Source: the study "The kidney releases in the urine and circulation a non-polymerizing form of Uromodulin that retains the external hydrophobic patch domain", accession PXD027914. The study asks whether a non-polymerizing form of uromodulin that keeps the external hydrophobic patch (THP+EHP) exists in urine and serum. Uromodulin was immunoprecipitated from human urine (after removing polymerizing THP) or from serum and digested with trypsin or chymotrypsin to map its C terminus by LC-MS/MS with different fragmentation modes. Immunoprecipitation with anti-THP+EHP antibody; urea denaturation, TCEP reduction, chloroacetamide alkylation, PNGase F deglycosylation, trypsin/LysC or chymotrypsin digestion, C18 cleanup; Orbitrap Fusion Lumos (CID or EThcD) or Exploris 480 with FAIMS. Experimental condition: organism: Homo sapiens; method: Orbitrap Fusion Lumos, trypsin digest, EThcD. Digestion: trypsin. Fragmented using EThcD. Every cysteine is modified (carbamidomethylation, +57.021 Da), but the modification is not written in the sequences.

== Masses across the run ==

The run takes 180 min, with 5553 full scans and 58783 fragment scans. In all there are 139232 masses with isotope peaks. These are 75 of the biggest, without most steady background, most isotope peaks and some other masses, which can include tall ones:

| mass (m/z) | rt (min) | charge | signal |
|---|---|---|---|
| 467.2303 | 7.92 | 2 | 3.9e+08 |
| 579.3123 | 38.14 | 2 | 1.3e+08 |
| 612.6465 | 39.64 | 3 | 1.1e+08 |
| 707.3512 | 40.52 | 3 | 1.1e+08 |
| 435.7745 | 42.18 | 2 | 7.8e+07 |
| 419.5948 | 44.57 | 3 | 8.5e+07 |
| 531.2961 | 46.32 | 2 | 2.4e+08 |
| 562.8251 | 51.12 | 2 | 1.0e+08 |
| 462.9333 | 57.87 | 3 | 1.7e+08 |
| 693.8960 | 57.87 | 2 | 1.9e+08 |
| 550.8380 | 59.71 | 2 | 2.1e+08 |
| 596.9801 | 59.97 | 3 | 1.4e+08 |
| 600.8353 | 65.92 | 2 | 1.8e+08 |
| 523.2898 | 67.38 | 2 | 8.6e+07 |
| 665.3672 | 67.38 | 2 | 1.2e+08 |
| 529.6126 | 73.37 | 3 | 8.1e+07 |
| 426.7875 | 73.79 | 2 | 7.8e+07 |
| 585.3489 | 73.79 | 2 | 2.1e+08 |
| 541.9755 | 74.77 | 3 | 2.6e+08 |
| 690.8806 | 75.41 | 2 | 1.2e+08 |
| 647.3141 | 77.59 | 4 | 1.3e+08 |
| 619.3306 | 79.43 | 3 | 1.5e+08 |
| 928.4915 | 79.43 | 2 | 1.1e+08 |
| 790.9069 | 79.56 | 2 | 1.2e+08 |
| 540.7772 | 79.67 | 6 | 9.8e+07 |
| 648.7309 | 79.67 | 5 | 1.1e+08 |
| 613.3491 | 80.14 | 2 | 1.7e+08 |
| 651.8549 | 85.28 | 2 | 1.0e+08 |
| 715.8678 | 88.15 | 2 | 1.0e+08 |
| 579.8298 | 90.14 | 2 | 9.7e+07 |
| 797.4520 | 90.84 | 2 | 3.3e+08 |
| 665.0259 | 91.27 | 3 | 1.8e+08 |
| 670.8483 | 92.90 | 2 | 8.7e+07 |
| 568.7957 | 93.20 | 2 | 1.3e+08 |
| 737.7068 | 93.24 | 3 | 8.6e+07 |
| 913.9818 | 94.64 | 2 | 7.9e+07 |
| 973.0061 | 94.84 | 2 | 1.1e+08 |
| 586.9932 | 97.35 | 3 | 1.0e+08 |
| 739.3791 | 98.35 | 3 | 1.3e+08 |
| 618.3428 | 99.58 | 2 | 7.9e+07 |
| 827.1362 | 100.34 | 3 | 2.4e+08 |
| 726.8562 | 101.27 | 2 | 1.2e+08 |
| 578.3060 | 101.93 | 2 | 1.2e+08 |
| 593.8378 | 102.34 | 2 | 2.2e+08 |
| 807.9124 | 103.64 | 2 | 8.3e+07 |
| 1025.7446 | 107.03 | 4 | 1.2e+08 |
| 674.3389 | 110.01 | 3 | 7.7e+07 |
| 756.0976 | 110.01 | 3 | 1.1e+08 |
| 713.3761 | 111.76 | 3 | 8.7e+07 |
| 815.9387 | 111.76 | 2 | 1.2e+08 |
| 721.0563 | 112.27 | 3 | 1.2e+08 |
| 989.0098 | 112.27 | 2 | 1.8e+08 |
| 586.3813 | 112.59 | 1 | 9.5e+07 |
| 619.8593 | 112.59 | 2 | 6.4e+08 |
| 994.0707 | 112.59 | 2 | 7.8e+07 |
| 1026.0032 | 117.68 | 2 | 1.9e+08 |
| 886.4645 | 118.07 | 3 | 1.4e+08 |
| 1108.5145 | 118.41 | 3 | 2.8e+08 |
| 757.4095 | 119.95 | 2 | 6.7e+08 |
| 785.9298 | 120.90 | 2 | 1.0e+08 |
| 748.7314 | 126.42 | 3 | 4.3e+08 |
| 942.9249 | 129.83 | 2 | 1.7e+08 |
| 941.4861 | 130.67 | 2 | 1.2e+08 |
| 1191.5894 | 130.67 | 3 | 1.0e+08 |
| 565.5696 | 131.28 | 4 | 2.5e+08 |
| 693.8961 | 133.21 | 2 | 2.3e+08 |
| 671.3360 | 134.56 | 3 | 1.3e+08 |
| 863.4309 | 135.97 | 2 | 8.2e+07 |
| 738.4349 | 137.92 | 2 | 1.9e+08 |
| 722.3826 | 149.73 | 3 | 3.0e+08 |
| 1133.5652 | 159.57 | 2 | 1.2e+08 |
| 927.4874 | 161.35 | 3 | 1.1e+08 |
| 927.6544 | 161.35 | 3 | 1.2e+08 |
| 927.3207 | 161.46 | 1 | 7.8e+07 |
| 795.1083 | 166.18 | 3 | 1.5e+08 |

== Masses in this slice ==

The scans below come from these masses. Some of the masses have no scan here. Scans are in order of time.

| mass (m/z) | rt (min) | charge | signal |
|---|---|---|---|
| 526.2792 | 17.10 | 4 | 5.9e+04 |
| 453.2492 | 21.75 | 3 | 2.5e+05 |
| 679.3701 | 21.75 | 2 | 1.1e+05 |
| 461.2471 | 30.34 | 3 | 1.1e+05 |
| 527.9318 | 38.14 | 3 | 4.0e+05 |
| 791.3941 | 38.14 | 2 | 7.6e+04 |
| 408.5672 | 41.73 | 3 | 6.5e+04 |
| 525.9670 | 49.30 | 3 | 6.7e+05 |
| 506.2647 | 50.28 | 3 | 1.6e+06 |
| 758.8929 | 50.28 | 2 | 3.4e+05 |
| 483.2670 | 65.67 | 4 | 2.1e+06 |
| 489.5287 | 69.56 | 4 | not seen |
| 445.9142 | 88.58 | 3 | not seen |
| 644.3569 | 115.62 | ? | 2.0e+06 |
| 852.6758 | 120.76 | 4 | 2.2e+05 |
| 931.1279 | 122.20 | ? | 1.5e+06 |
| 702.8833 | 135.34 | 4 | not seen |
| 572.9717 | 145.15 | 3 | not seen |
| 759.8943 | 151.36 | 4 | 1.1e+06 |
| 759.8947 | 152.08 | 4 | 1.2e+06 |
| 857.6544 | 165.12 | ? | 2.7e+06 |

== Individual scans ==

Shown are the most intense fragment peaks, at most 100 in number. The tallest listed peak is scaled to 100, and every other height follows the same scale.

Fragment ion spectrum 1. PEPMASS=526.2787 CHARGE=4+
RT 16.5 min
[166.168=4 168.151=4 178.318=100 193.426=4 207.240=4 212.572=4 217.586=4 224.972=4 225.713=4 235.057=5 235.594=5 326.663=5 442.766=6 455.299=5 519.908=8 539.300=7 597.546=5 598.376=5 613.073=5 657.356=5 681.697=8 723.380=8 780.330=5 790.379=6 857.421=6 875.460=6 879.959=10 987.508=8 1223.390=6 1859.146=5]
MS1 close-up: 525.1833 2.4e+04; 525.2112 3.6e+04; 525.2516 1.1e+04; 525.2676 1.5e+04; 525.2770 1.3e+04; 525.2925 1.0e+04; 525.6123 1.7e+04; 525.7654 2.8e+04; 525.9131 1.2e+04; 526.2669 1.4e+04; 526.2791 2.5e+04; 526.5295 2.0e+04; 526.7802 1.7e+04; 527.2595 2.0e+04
Best hit: unidentified

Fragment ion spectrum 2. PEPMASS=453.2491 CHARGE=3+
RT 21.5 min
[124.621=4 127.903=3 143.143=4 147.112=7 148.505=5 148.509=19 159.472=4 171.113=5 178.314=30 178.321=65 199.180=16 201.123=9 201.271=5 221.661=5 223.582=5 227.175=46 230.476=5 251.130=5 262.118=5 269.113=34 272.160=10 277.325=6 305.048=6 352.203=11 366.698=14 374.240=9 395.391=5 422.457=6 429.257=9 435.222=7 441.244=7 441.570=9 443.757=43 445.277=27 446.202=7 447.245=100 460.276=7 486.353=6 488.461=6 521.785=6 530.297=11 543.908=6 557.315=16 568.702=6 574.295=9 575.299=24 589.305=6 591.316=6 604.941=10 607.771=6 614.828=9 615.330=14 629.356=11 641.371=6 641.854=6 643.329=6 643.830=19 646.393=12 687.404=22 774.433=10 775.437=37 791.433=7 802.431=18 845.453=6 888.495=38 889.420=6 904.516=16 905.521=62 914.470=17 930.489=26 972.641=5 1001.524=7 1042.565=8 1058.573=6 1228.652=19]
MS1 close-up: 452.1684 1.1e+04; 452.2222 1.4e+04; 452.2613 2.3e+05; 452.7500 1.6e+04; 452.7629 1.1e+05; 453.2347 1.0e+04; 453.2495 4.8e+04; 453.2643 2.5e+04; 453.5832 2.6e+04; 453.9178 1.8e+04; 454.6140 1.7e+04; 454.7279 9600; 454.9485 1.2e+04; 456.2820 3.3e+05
Best hit: EAVKLEDQAVQK
Posterior probability: 99%
What each peak is:
147.112: y1
374.240: y3
445.277: y4
930.489: y8
1058.573: y9
429.257: z4
557.315: z5
914.470: z8
1042.565: z9
521.785: z9^2
687.404: c6
802.431: c7
1001.524: c9
1228.652: c11
614.828: c11^2
272.160: a3
447.245: precursor-18^3

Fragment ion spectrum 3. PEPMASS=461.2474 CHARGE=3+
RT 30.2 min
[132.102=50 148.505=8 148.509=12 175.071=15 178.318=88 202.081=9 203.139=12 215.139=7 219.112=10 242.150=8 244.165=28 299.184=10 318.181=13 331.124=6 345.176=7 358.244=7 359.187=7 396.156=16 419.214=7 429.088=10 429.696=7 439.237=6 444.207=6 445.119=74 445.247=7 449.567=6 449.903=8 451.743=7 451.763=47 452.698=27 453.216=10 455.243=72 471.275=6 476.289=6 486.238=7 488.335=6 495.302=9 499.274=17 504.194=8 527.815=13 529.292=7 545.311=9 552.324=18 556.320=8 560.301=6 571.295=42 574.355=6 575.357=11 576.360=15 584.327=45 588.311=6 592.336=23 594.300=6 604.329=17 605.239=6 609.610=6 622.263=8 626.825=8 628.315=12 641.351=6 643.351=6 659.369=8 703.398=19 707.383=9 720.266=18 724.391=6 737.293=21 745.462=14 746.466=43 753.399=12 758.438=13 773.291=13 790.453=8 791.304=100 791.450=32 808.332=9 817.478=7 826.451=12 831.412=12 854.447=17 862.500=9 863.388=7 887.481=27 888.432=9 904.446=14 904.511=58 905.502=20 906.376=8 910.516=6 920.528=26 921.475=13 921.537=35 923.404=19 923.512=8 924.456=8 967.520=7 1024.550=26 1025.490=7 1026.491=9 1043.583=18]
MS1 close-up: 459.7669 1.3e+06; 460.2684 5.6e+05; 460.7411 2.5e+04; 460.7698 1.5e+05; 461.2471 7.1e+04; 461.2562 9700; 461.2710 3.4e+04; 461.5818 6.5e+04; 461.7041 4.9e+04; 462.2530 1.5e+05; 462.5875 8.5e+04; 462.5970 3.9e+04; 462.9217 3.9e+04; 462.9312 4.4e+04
Best hit: QIVHGNSTLGMPK
Posterior probability: 99%
What each peak is:
244.165: y2
545.311: y5
904.446: y9
359.187: z3
529.292: z5
831.412: z8
888.432: z9
1025.490: z10
242.150: b2
419.214: b8^2
358.244: c3
495.302: c4
552.324: c5
753.399: c7
854.447: c8
1024.550: c10
626.825: c12^2
455.243: precursor-18^3
1026.491: z10 M+1

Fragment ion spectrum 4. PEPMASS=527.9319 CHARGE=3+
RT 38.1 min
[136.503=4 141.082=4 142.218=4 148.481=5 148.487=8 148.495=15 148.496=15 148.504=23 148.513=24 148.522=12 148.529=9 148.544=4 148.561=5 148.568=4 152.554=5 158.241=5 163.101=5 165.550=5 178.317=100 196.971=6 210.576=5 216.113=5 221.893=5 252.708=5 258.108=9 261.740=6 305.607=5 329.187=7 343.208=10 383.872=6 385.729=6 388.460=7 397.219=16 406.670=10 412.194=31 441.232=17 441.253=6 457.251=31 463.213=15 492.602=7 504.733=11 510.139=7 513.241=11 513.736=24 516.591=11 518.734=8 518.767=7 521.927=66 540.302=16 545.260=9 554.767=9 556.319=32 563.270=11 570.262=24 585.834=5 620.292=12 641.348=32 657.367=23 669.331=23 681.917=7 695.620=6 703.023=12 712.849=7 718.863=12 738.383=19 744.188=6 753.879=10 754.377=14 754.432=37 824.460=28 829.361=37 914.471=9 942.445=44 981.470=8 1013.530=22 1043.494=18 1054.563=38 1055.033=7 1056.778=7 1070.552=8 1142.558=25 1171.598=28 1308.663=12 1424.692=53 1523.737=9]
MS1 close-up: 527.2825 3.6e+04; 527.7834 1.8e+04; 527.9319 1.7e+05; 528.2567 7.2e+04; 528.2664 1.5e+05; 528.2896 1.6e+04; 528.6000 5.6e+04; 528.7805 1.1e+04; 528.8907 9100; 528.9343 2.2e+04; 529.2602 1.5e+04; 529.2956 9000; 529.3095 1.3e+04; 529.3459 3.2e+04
Best hit: EQHTGVCLTVNPAR
Posterior probability: 99%
What each peak is:
343.208: y3
457.251: y4
556.319: y5
657.367: y6
329.187: y6^2
385.729: y7^2
441.232: z4
540.302: z5
641.348: z6
754.432: z7
914.471: z8
1013.530: z9
1070.552: z10
1171.598: z11
1308.663: z12
718.863: z13^2
258.108: b2
406.670: b7^2
463.213: b8^2
513.736: b9^2
563.270: b10^2
620.292: b11^2
412.194: c3
513.241: c4
570.262: c5
669.331: c6
829.361: c7
942.445: c8
1043.494: c9
1142.558: c10
1424.692: c13
712.849: c13^2
504.733: b9-18^2
521.927: precursor-18^3

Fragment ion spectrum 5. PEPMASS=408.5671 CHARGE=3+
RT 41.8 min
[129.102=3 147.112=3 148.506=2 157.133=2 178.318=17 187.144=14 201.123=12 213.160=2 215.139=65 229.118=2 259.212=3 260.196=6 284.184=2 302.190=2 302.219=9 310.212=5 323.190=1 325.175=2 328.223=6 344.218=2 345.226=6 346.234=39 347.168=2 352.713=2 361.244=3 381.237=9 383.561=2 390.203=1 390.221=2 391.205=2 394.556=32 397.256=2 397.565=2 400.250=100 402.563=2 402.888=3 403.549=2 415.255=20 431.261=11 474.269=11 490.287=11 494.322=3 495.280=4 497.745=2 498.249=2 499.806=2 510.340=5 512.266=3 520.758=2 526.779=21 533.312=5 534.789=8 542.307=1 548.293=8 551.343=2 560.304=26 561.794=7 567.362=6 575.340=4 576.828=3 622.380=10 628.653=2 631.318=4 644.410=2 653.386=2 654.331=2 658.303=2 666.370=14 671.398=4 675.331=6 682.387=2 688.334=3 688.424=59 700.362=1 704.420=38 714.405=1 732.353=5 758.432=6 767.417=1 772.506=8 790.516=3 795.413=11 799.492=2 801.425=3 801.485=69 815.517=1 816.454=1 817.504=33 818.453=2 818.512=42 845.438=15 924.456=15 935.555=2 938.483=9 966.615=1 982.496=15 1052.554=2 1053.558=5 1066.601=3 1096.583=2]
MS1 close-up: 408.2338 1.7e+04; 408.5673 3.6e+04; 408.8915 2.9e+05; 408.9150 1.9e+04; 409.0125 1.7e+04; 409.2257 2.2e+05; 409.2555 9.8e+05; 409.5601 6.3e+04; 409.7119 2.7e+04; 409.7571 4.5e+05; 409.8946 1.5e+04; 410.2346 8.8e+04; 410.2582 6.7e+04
Best hit: ASGGHGLGLSIVR
Posterior probability: 60%
What each peak is:
644.410: y6
533.312: y11^2
576.828: y12^2
935.555: z9
654.331: c8
767.417: c9
1066.601: c12
402.563: precursor-18^3
402.888: precursor-17^3

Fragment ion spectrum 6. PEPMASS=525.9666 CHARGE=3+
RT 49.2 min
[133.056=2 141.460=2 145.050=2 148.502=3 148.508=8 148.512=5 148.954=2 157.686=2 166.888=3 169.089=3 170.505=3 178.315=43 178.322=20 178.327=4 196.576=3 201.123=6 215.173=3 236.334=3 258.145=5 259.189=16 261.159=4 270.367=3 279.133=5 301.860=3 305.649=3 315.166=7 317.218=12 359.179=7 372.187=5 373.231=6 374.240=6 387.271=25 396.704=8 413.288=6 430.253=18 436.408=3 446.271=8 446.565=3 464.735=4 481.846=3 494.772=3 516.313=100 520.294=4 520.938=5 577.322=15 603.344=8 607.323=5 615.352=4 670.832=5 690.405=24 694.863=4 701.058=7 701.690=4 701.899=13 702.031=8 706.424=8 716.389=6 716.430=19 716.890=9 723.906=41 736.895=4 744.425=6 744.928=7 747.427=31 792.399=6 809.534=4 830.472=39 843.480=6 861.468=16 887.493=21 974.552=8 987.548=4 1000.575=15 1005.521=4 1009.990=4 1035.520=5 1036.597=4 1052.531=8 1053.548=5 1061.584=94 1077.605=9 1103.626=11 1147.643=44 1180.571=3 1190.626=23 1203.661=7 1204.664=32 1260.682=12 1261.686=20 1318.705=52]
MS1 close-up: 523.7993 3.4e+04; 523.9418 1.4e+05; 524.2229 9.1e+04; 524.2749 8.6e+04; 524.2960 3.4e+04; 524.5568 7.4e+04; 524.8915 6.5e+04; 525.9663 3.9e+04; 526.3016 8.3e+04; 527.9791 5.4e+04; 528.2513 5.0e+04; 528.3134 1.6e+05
Best hit: KLQESLNGLFGGGKK
Posterior probability: 99%
What each peak is:
446.271: y5
706.424: y7
1077.605: y11
259.189: z2
373.231: z4
430.253: z5
577.322: z6
690.405: z7
747.427: z8
861.468: z9
974.552: z10
1061.584: z11
1190.626: z12
716.389: z14^2
387.271: c3
516.313: c4
603.344: c5
716.430: c6
830.472: c7
887.493: c8
1000.575: c9
1147.643: c10
1204.664: c11
1261.686: c12
1318.705: c13
723.906: c14^2
317.218: z3+1
374.240: z4+1
1203.661: c11-1
1260.682: c12-1
520.294: precursor-17^3
201.123: int(SL)
261.159: int(LF)
315.166: int(SLN)
372.187: int(SLNG)
716.890: z14^2 M+1

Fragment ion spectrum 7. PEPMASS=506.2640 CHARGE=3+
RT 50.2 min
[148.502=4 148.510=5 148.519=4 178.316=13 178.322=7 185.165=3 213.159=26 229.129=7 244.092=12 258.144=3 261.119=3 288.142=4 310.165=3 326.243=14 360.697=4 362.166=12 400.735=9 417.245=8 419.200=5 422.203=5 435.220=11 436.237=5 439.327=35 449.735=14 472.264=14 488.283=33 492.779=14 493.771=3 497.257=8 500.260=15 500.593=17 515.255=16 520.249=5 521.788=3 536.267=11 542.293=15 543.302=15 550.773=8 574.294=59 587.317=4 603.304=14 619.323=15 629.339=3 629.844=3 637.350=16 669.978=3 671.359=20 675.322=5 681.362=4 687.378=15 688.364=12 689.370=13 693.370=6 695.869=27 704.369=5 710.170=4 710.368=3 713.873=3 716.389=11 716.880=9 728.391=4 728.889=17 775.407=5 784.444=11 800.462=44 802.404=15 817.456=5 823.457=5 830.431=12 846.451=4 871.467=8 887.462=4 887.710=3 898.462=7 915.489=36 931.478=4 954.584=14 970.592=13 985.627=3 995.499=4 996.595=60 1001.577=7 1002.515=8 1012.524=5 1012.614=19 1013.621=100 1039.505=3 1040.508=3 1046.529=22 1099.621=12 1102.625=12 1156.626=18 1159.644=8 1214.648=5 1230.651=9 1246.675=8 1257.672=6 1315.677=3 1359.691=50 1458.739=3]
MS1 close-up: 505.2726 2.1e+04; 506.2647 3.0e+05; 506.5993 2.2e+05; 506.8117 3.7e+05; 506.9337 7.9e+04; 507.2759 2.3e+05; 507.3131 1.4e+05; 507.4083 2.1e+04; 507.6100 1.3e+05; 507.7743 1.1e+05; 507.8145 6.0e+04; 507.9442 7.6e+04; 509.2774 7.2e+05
Best hit: DQTKPTNLMAIER
Posterior probability: 99%
What each peak is:
417.245: y3
488.283: y4
619.323: y5
310.165: y5^2
846.451: y7
637.350: y11^2
288.142: z2
472.264: z4
603.304: z5
716.389: z6
830.431: z7
931.478: z8
1156.626: z10
1257.672: z11
629.339: z11^2
693.370: z12^2
244.092: b2
898.462: b8
449.735: b8^2
515.255: b9^2
550.773: b10^2
261.119: c2
362.166: c3
587.317: c5
688.364: c6
802.404: c7
915.489: c8
1046.529: c9
1230.651: c11
1359.691: c12
500.260: precursor-18^3
500.593: precursor-17^3
629.844: z11^2 M+1

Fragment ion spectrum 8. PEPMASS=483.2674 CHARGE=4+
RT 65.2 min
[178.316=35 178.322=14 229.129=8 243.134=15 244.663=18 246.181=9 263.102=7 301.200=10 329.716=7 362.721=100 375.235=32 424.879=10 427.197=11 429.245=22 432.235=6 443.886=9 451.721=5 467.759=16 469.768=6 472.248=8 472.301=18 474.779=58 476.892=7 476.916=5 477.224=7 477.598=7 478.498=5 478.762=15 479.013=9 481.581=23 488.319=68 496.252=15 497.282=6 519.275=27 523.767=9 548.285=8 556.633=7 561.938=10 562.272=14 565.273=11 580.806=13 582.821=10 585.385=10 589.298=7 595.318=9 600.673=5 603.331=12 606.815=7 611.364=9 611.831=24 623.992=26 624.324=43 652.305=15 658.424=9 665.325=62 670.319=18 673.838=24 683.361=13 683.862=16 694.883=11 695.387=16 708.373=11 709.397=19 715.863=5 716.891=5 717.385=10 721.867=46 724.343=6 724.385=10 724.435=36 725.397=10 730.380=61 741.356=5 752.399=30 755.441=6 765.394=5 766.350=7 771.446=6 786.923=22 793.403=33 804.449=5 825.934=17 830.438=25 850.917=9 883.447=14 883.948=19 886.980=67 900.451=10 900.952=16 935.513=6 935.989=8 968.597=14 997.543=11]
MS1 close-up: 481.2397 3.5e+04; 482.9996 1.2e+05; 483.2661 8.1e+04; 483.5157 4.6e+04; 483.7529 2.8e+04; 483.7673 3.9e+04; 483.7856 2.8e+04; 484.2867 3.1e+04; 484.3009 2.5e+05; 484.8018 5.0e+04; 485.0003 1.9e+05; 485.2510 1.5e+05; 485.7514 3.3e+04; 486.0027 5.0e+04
Best hit: DKPLHTQPEPEGILSLR
Posterior probability: 99%
What each peak is:
375.235: y3
488.319: y4
244.663: y4^2
658.424: y6
329.716: y6^2
472.301: z4
585.385: z5
771.446: z7
997.543: z9
611.831: z11^2
523.767: b9^2
424.879: b11^3
665.325: b12^2
443.886: b12^3
721.867: b13^2
481.581: b13^3
519.275: b14^3
548.285: b15^3
709.397: c6
467.759: c8^2
580.806: c10^2
673.838: c12^2
730.380: c13^2
786.923: c14^2
830.438: c15^2
886.980: c16^2
900.451: b8-17
478.762: precursor-18^4
479.013: precursor-17^4

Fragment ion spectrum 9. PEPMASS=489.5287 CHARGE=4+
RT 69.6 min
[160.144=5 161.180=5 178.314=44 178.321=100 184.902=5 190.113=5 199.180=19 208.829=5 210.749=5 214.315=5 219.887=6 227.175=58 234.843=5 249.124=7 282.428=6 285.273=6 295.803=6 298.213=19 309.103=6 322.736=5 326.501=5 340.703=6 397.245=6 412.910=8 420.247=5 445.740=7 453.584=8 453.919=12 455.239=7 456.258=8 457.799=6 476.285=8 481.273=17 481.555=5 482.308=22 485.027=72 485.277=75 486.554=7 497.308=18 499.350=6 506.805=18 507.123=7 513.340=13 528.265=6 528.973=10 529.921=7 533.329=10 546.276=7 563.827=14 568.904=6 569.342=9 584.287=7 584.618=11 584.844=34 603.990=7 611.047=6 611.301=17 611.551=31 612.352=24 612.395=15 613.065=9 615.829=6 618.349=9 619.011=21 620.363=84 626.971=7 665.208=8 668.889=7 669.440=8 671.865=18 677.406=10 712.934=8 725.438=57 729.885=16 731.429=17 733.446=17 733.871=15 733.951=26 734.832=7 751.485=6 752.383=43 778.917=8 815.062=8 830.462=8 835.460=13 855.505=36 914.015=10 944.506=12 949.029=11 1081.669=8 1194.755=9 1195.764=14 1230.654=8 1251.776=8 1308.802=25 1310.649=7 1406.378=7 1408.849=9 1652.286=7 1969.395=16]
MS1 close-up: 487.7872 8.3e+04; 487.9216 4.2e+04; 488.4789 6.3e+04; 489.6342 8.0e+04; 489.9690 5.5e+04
Best hit: unidentified

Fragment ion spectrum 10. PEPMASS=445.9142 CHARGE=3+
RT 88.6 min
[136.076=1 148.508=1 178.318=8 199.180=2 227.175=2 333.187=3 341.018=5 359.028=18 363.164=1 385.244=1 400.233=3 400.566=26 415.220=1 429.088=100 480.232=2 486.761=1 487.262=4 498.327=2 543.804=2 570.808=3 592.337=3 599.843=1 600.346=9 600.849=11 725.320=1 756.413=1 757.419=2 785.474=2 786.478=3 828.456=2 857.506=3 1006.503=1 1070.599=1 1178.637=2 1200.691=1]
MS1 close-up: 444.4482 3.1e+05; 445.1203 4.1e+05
Best hit: LISALLDGGYSAR
Posterior probability: 45%
Close rivals: LLSALLDGGYSAR, 45%
The I/L forms fit the peaks equally well.
What each peak is for the leading candidate:
333.187: y3
725.320: y7
363.164: y7^2
480.232: z4
1006.503: z10
227.175: b2
385.244: b4
498.327: b5
857.506: c9
1178.637: c12
199.180: a2
136.076: Imm-Y

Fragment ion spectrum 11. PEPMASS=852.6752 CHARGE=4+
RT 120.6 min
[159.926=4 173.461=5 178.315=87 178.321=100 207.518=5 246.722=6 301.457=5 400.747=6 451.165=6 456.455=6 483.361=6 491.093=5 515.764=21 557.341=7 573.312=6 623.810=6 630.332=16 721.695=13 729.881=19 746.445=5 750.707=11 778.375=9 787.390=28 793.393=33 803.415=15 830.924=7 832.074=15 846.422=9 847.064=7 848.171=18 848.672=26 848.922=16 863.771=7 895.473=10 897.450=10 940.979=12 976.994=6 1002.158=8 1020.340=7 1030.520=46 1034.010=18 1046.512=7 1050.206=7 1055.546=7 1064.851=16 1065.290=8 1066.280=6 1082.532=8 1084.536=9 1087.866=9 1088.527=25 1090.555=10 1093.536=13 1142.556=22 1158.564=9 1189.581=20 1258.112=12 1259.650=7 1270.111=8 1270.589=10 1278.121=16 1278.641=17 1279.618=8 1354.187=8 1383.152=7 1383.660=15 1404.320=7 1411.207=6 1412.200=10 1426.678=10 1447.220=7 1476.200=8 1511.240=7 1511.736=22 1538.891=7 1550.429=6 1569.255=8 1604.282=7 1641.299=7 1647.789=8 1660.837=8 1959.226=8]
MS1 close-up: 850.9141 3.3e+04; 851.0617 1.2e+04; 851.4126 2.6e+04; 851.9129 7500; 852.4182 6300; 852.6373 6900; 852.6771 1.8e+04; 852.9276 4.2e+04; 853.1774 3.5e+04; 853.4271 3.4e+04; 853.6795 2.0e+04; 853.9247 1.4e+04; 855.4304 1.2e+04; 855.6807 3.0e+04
Best hit: AALNAVSNHLHNAQFFQADLSQPLTDAEWAK
Posterior probability: 99%
What each peak is:
1030.520: y9
515.764: y9^2
1158.564: y10
1142.556: z10
1383.152: z24^2
1426.678: z25^2
1476.200: z26^2
1511.736: z27^2
721.695: b20^3
750.707: b21^3
1189.581: b22^2
793.393: b22^3
1002.158: b28^3
1087.866: b30^3
557.341: c6
895.473: c9
573.312: c11^2
1259.650: c12
630.332: c12^2
729.881: c14^2
803.415: c15^2
940.979: c17^2
1034.010: c19^2
1090.555: c20^2
1411.207: c26^2
1511.240: c28^2
1604.282: c29^2
1093.536: c30^3
848.171: precursor-18^4
1383.660: z24^2 M+1

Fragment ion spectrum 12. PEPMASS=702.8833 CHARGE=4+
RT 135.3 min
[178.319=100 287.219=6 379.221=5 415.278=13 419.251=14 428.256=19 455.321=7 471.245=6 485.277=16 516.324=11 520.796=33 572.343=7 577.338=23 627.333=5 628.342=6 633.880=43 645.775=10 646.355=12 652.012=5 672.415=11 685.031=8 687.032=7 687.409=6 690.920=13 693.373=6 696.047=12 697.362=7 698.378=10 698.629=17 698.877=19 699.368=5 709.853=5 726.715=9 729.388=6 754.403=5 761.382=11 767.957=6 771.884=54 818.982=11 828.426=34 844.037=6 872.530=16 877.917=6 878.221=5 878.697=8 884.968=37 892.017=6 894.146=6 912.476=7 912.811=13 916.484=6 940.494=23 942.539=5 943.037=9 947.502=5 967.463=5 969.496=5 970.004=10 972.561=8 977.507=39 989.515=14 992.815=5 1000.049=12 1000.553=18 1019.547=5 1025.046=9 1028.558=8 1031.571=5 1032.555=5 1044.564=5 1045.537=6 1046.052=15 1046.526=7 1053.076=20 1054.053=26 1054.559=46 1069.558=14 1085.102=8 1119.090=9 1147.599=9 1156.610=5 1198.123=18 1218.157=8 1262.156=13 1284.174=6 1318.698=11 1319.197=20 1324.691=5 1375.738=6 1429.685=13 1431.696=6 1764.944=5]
Best hit: RLAGTGVTVNAILPGPTFTDGLEHMLK
Posterior probability: 99%
What each peak is:
771.884: y14^2
828.426: y15^2
884.968: y16^2
977.507: y18^2
652.012: y18^3
685.031: y19^3
754.403: z6
1429.685: z13
912.476: z17^2
969.496: z18^2
1069.558: z20^2
1119.090: z21^2
1147.599: z22^2
1198.123: z23^2
1262.156: z25^2
1318.698: z26^2
428.256: b9^2
485.277: b10^2
520.796: b11^2
577.338: b12^2
633.880: b13^2
287.219: c2
415.278: c4
516.324: c5
672.415: c7
872.530: c9
690.920: c14^2
767.957: c16^2
892.017: c18^2
942.539: c19^2
1000.049: c20^2
1028.558: c21^2
1085.102: c22^2
1218.157: c24^2
419.251: b9-18^2
572.343: c6-1
698.378: precursor-18^4
698.629: precursor-17^4
698.877: precursor-17^4 M+1
943.037: c19^2 M+1
970.004: z18^2 M+1
1000.553: c20^2 M+1
1319.197: z26^2 M+1

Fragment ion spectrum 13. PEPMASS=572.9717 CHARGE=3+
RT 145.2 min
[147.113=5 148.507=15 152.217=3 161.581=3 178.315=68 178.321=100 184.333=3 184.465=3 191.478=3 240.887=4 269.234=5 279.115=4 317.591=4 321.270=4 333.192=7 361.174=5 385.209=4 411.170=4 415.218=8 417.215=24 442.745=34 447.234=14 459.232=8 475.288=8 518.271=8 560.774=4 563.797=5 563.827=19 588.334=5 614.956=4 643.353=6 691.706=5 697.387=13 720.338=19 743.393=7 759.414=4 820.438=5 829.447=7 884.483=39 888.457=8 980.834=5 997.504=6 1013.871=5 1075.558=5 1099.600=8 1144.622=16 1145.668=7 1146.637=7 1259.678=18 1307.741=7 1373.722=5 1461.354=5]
Best hit: MFDALAAIPQALNVDK
Posterior probability: 99%
What each peak is:
147.113: y1
588.334: y5
884.483: y8
442.745: y8^2
459.232: z4
643.353: z6
1307.741: z13
279.115: b2
720.338: b7
411.170: c3
1075.558: c10
1259.678: c12
1373.722: c13
385.209: y7-18^2

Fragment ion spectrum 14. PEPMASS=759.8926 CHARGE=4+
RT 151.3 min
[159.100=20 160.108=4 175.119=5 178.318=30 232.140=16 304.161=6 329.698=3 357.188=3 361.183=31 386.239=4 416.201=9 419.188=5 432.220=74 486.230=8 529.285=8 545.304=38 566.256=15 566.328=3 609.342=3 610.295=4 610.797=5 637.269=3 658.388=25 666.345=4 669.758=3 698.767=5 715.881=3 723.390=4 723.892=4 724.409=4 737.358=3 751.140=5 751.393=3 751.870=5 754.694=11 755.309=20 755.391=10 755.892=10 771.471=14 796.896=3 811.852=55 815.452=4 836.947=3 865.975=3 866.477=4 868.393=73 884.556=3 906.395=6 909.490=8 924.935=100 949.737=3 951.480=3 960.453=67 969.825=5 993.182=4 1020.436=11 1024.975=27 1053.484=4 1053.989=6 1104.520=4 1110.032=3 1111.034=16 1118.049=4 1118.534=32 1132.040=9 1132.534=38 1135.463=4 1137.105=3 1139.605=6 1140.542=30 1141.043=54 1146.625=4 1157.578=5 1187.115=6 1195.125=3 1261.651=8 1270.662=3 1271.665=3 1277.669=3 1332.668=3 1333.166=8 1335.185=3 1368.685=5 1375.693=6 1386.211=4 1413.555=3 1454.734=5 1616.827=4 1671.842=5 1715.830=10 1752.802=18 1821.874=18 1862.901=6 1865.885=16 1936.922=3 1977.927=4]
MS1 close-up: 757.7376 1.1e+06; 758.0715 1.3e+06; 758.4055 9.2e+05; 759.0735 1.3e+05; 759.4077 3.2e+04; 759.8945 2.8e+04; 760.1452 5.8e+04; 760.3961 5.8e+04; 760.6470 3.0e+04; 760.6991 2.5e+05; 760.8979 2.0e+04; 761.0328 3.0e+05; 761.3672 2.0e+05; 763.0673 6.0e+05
Best hit: IATAEYDGLGDISTLADPSVVAHLIETHK
Posterior probability: 90%
What each peak is:
723.390: y13^2
815.452: y15^2
865.975: y16^2
909.490: y17^2
1137.105: y22^2
724.409: z6
609.342: z11^2
1332.668: z25^2
666.345: c6
951.480: c9
1157.578: c23^2
1270.662: c25^2
1335.185: c26^2
969.825: c28^3
755.391: precursor-18^4
723.892: y13^2 M+1
866.477: y16^2 M+1
1333.166: z25^2 M+1
Likely also present: TGAGDFDPQNDDYLILLAEGR, charge 3, m/z 760.70; its peaks: y1 175.119, y2 232.140, y3 361.183, y4 432.220, y5 545.304, y6 658.388, y7 771.471, y8 884.556, y11 1277.669, y14 1616.827

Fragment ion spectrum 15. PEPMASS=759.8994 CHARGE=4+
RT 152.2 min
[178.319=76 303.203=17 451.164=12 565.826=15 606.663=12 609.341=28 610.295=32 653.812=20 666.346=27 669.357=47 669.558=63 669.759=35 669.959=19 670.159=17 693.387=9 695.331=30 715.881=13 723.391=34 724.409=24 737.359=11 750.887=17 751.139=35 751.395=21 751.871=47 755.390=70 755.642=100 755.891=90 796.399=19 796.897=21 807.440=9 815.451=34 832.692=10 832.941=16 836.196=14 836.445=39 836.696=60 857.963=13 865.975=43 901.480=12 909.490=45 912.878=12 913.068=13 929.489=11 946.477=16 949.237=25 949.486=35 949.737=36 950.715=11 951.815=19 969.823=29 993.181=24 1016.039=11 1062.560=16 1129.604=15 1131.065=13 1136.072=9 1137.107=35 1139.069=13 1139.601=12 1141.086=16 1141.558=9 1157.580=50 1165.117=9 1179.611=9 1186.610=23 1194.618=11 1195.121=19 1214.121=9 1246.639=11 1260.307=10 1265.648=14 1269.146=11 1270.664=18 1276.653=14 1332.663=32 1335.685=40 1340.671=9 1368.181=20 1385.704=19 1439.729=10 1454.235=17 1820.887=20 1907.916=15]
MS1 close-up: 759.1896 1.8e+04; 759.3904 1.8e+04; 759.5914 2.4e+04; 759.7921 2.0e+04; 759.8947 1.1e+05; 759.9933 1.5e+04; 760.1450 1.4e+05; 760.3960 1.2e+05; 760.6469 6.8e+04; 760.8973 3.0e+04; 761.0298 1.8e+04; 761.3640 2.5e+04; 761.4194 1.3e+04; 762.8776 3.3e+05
Same precursor as scan 14. Shared peaks include that scan's y13^2, y15^2, y16^2, y17^2, y22^2, z6, z11^2 and z25^2.
Best hit: IATAEYDGLGDISTLADPSVVAHLIETHK
Posterior probability: 90%
What each peak is:
723.391: y13^2
815.451: y15^2
865.975: y16^2
909.490: y17^2
606.663: y17^3
1137.107: y22^2
1194.618: y23^2
1340.671: y25^2
724.409: z6
565.826: z10^2
609.341: z11^2
807.440: z15^2
857.963: z16^2
901.480: z17^2
1186.610: z23^2
1332.663: z25^2
1368.181: z26^2
303.203: c3
666.346: c6
1820.887: c18
1907.916: c19
1157.580: c23^2
1214.121: c24^2
1270.664: c25^2
1385.704: c27^2
1454.235: c28^2
969.823: c28^3
755.390: precursor-18^4
755.642: precursor-17^4
755.891: precursor-17^4 M+1
1195.121: y23^2 M+1

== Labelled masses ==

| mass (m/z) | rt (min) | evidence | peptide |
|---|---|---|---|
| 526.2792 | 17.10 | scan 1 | no label |
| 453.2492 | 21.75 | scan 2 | EAVKLEDQAVQK |
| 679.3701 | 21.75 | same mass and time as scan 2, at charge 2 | EAVKLEDQAVQK |
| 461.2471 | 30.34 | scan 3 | QIVHGNSTLGMPK |
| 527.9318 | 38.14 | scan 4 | EQHTGVCLTVNPAR |
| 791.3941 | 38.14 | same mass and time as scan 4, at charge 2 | EQHTGVCLTVNPAR |
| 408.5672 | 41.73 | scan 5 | ASGGHGLGLSIVR (uncertain) |
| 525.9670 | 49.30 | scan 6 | KLQESLNGLFGGGKK |
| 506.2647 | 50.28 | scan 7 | DQTKPTNLMAIER |
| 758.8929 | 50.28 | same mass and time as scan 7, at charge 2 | DQTKPTNLMAIER |
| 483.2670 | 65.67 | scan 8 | DKPLHTQPEPEGILSLR |
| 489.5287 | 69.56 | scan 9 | no label |
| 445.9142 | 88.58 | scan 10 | LISALLDGGYSAR (I or L uncertain) |
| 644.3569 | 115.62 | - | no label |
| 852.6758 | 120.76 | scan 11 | AALNAVSNHLHNAQFFQADLSQPLTDAEWAK |
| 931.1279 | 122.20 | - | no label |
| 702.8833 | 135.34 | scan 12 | RLAGTGVTVNAILPGPTFTDGLEHMLK |
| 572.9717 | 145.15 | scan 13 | MFDALAAIPQALNVDK |
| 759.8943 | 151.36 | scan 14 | IATAEYDGLGDISTLADPSVVAHLIETHK |
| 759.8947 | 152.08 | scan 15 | IATAEYDGLGDISTLADPSVVAHLIETHK |
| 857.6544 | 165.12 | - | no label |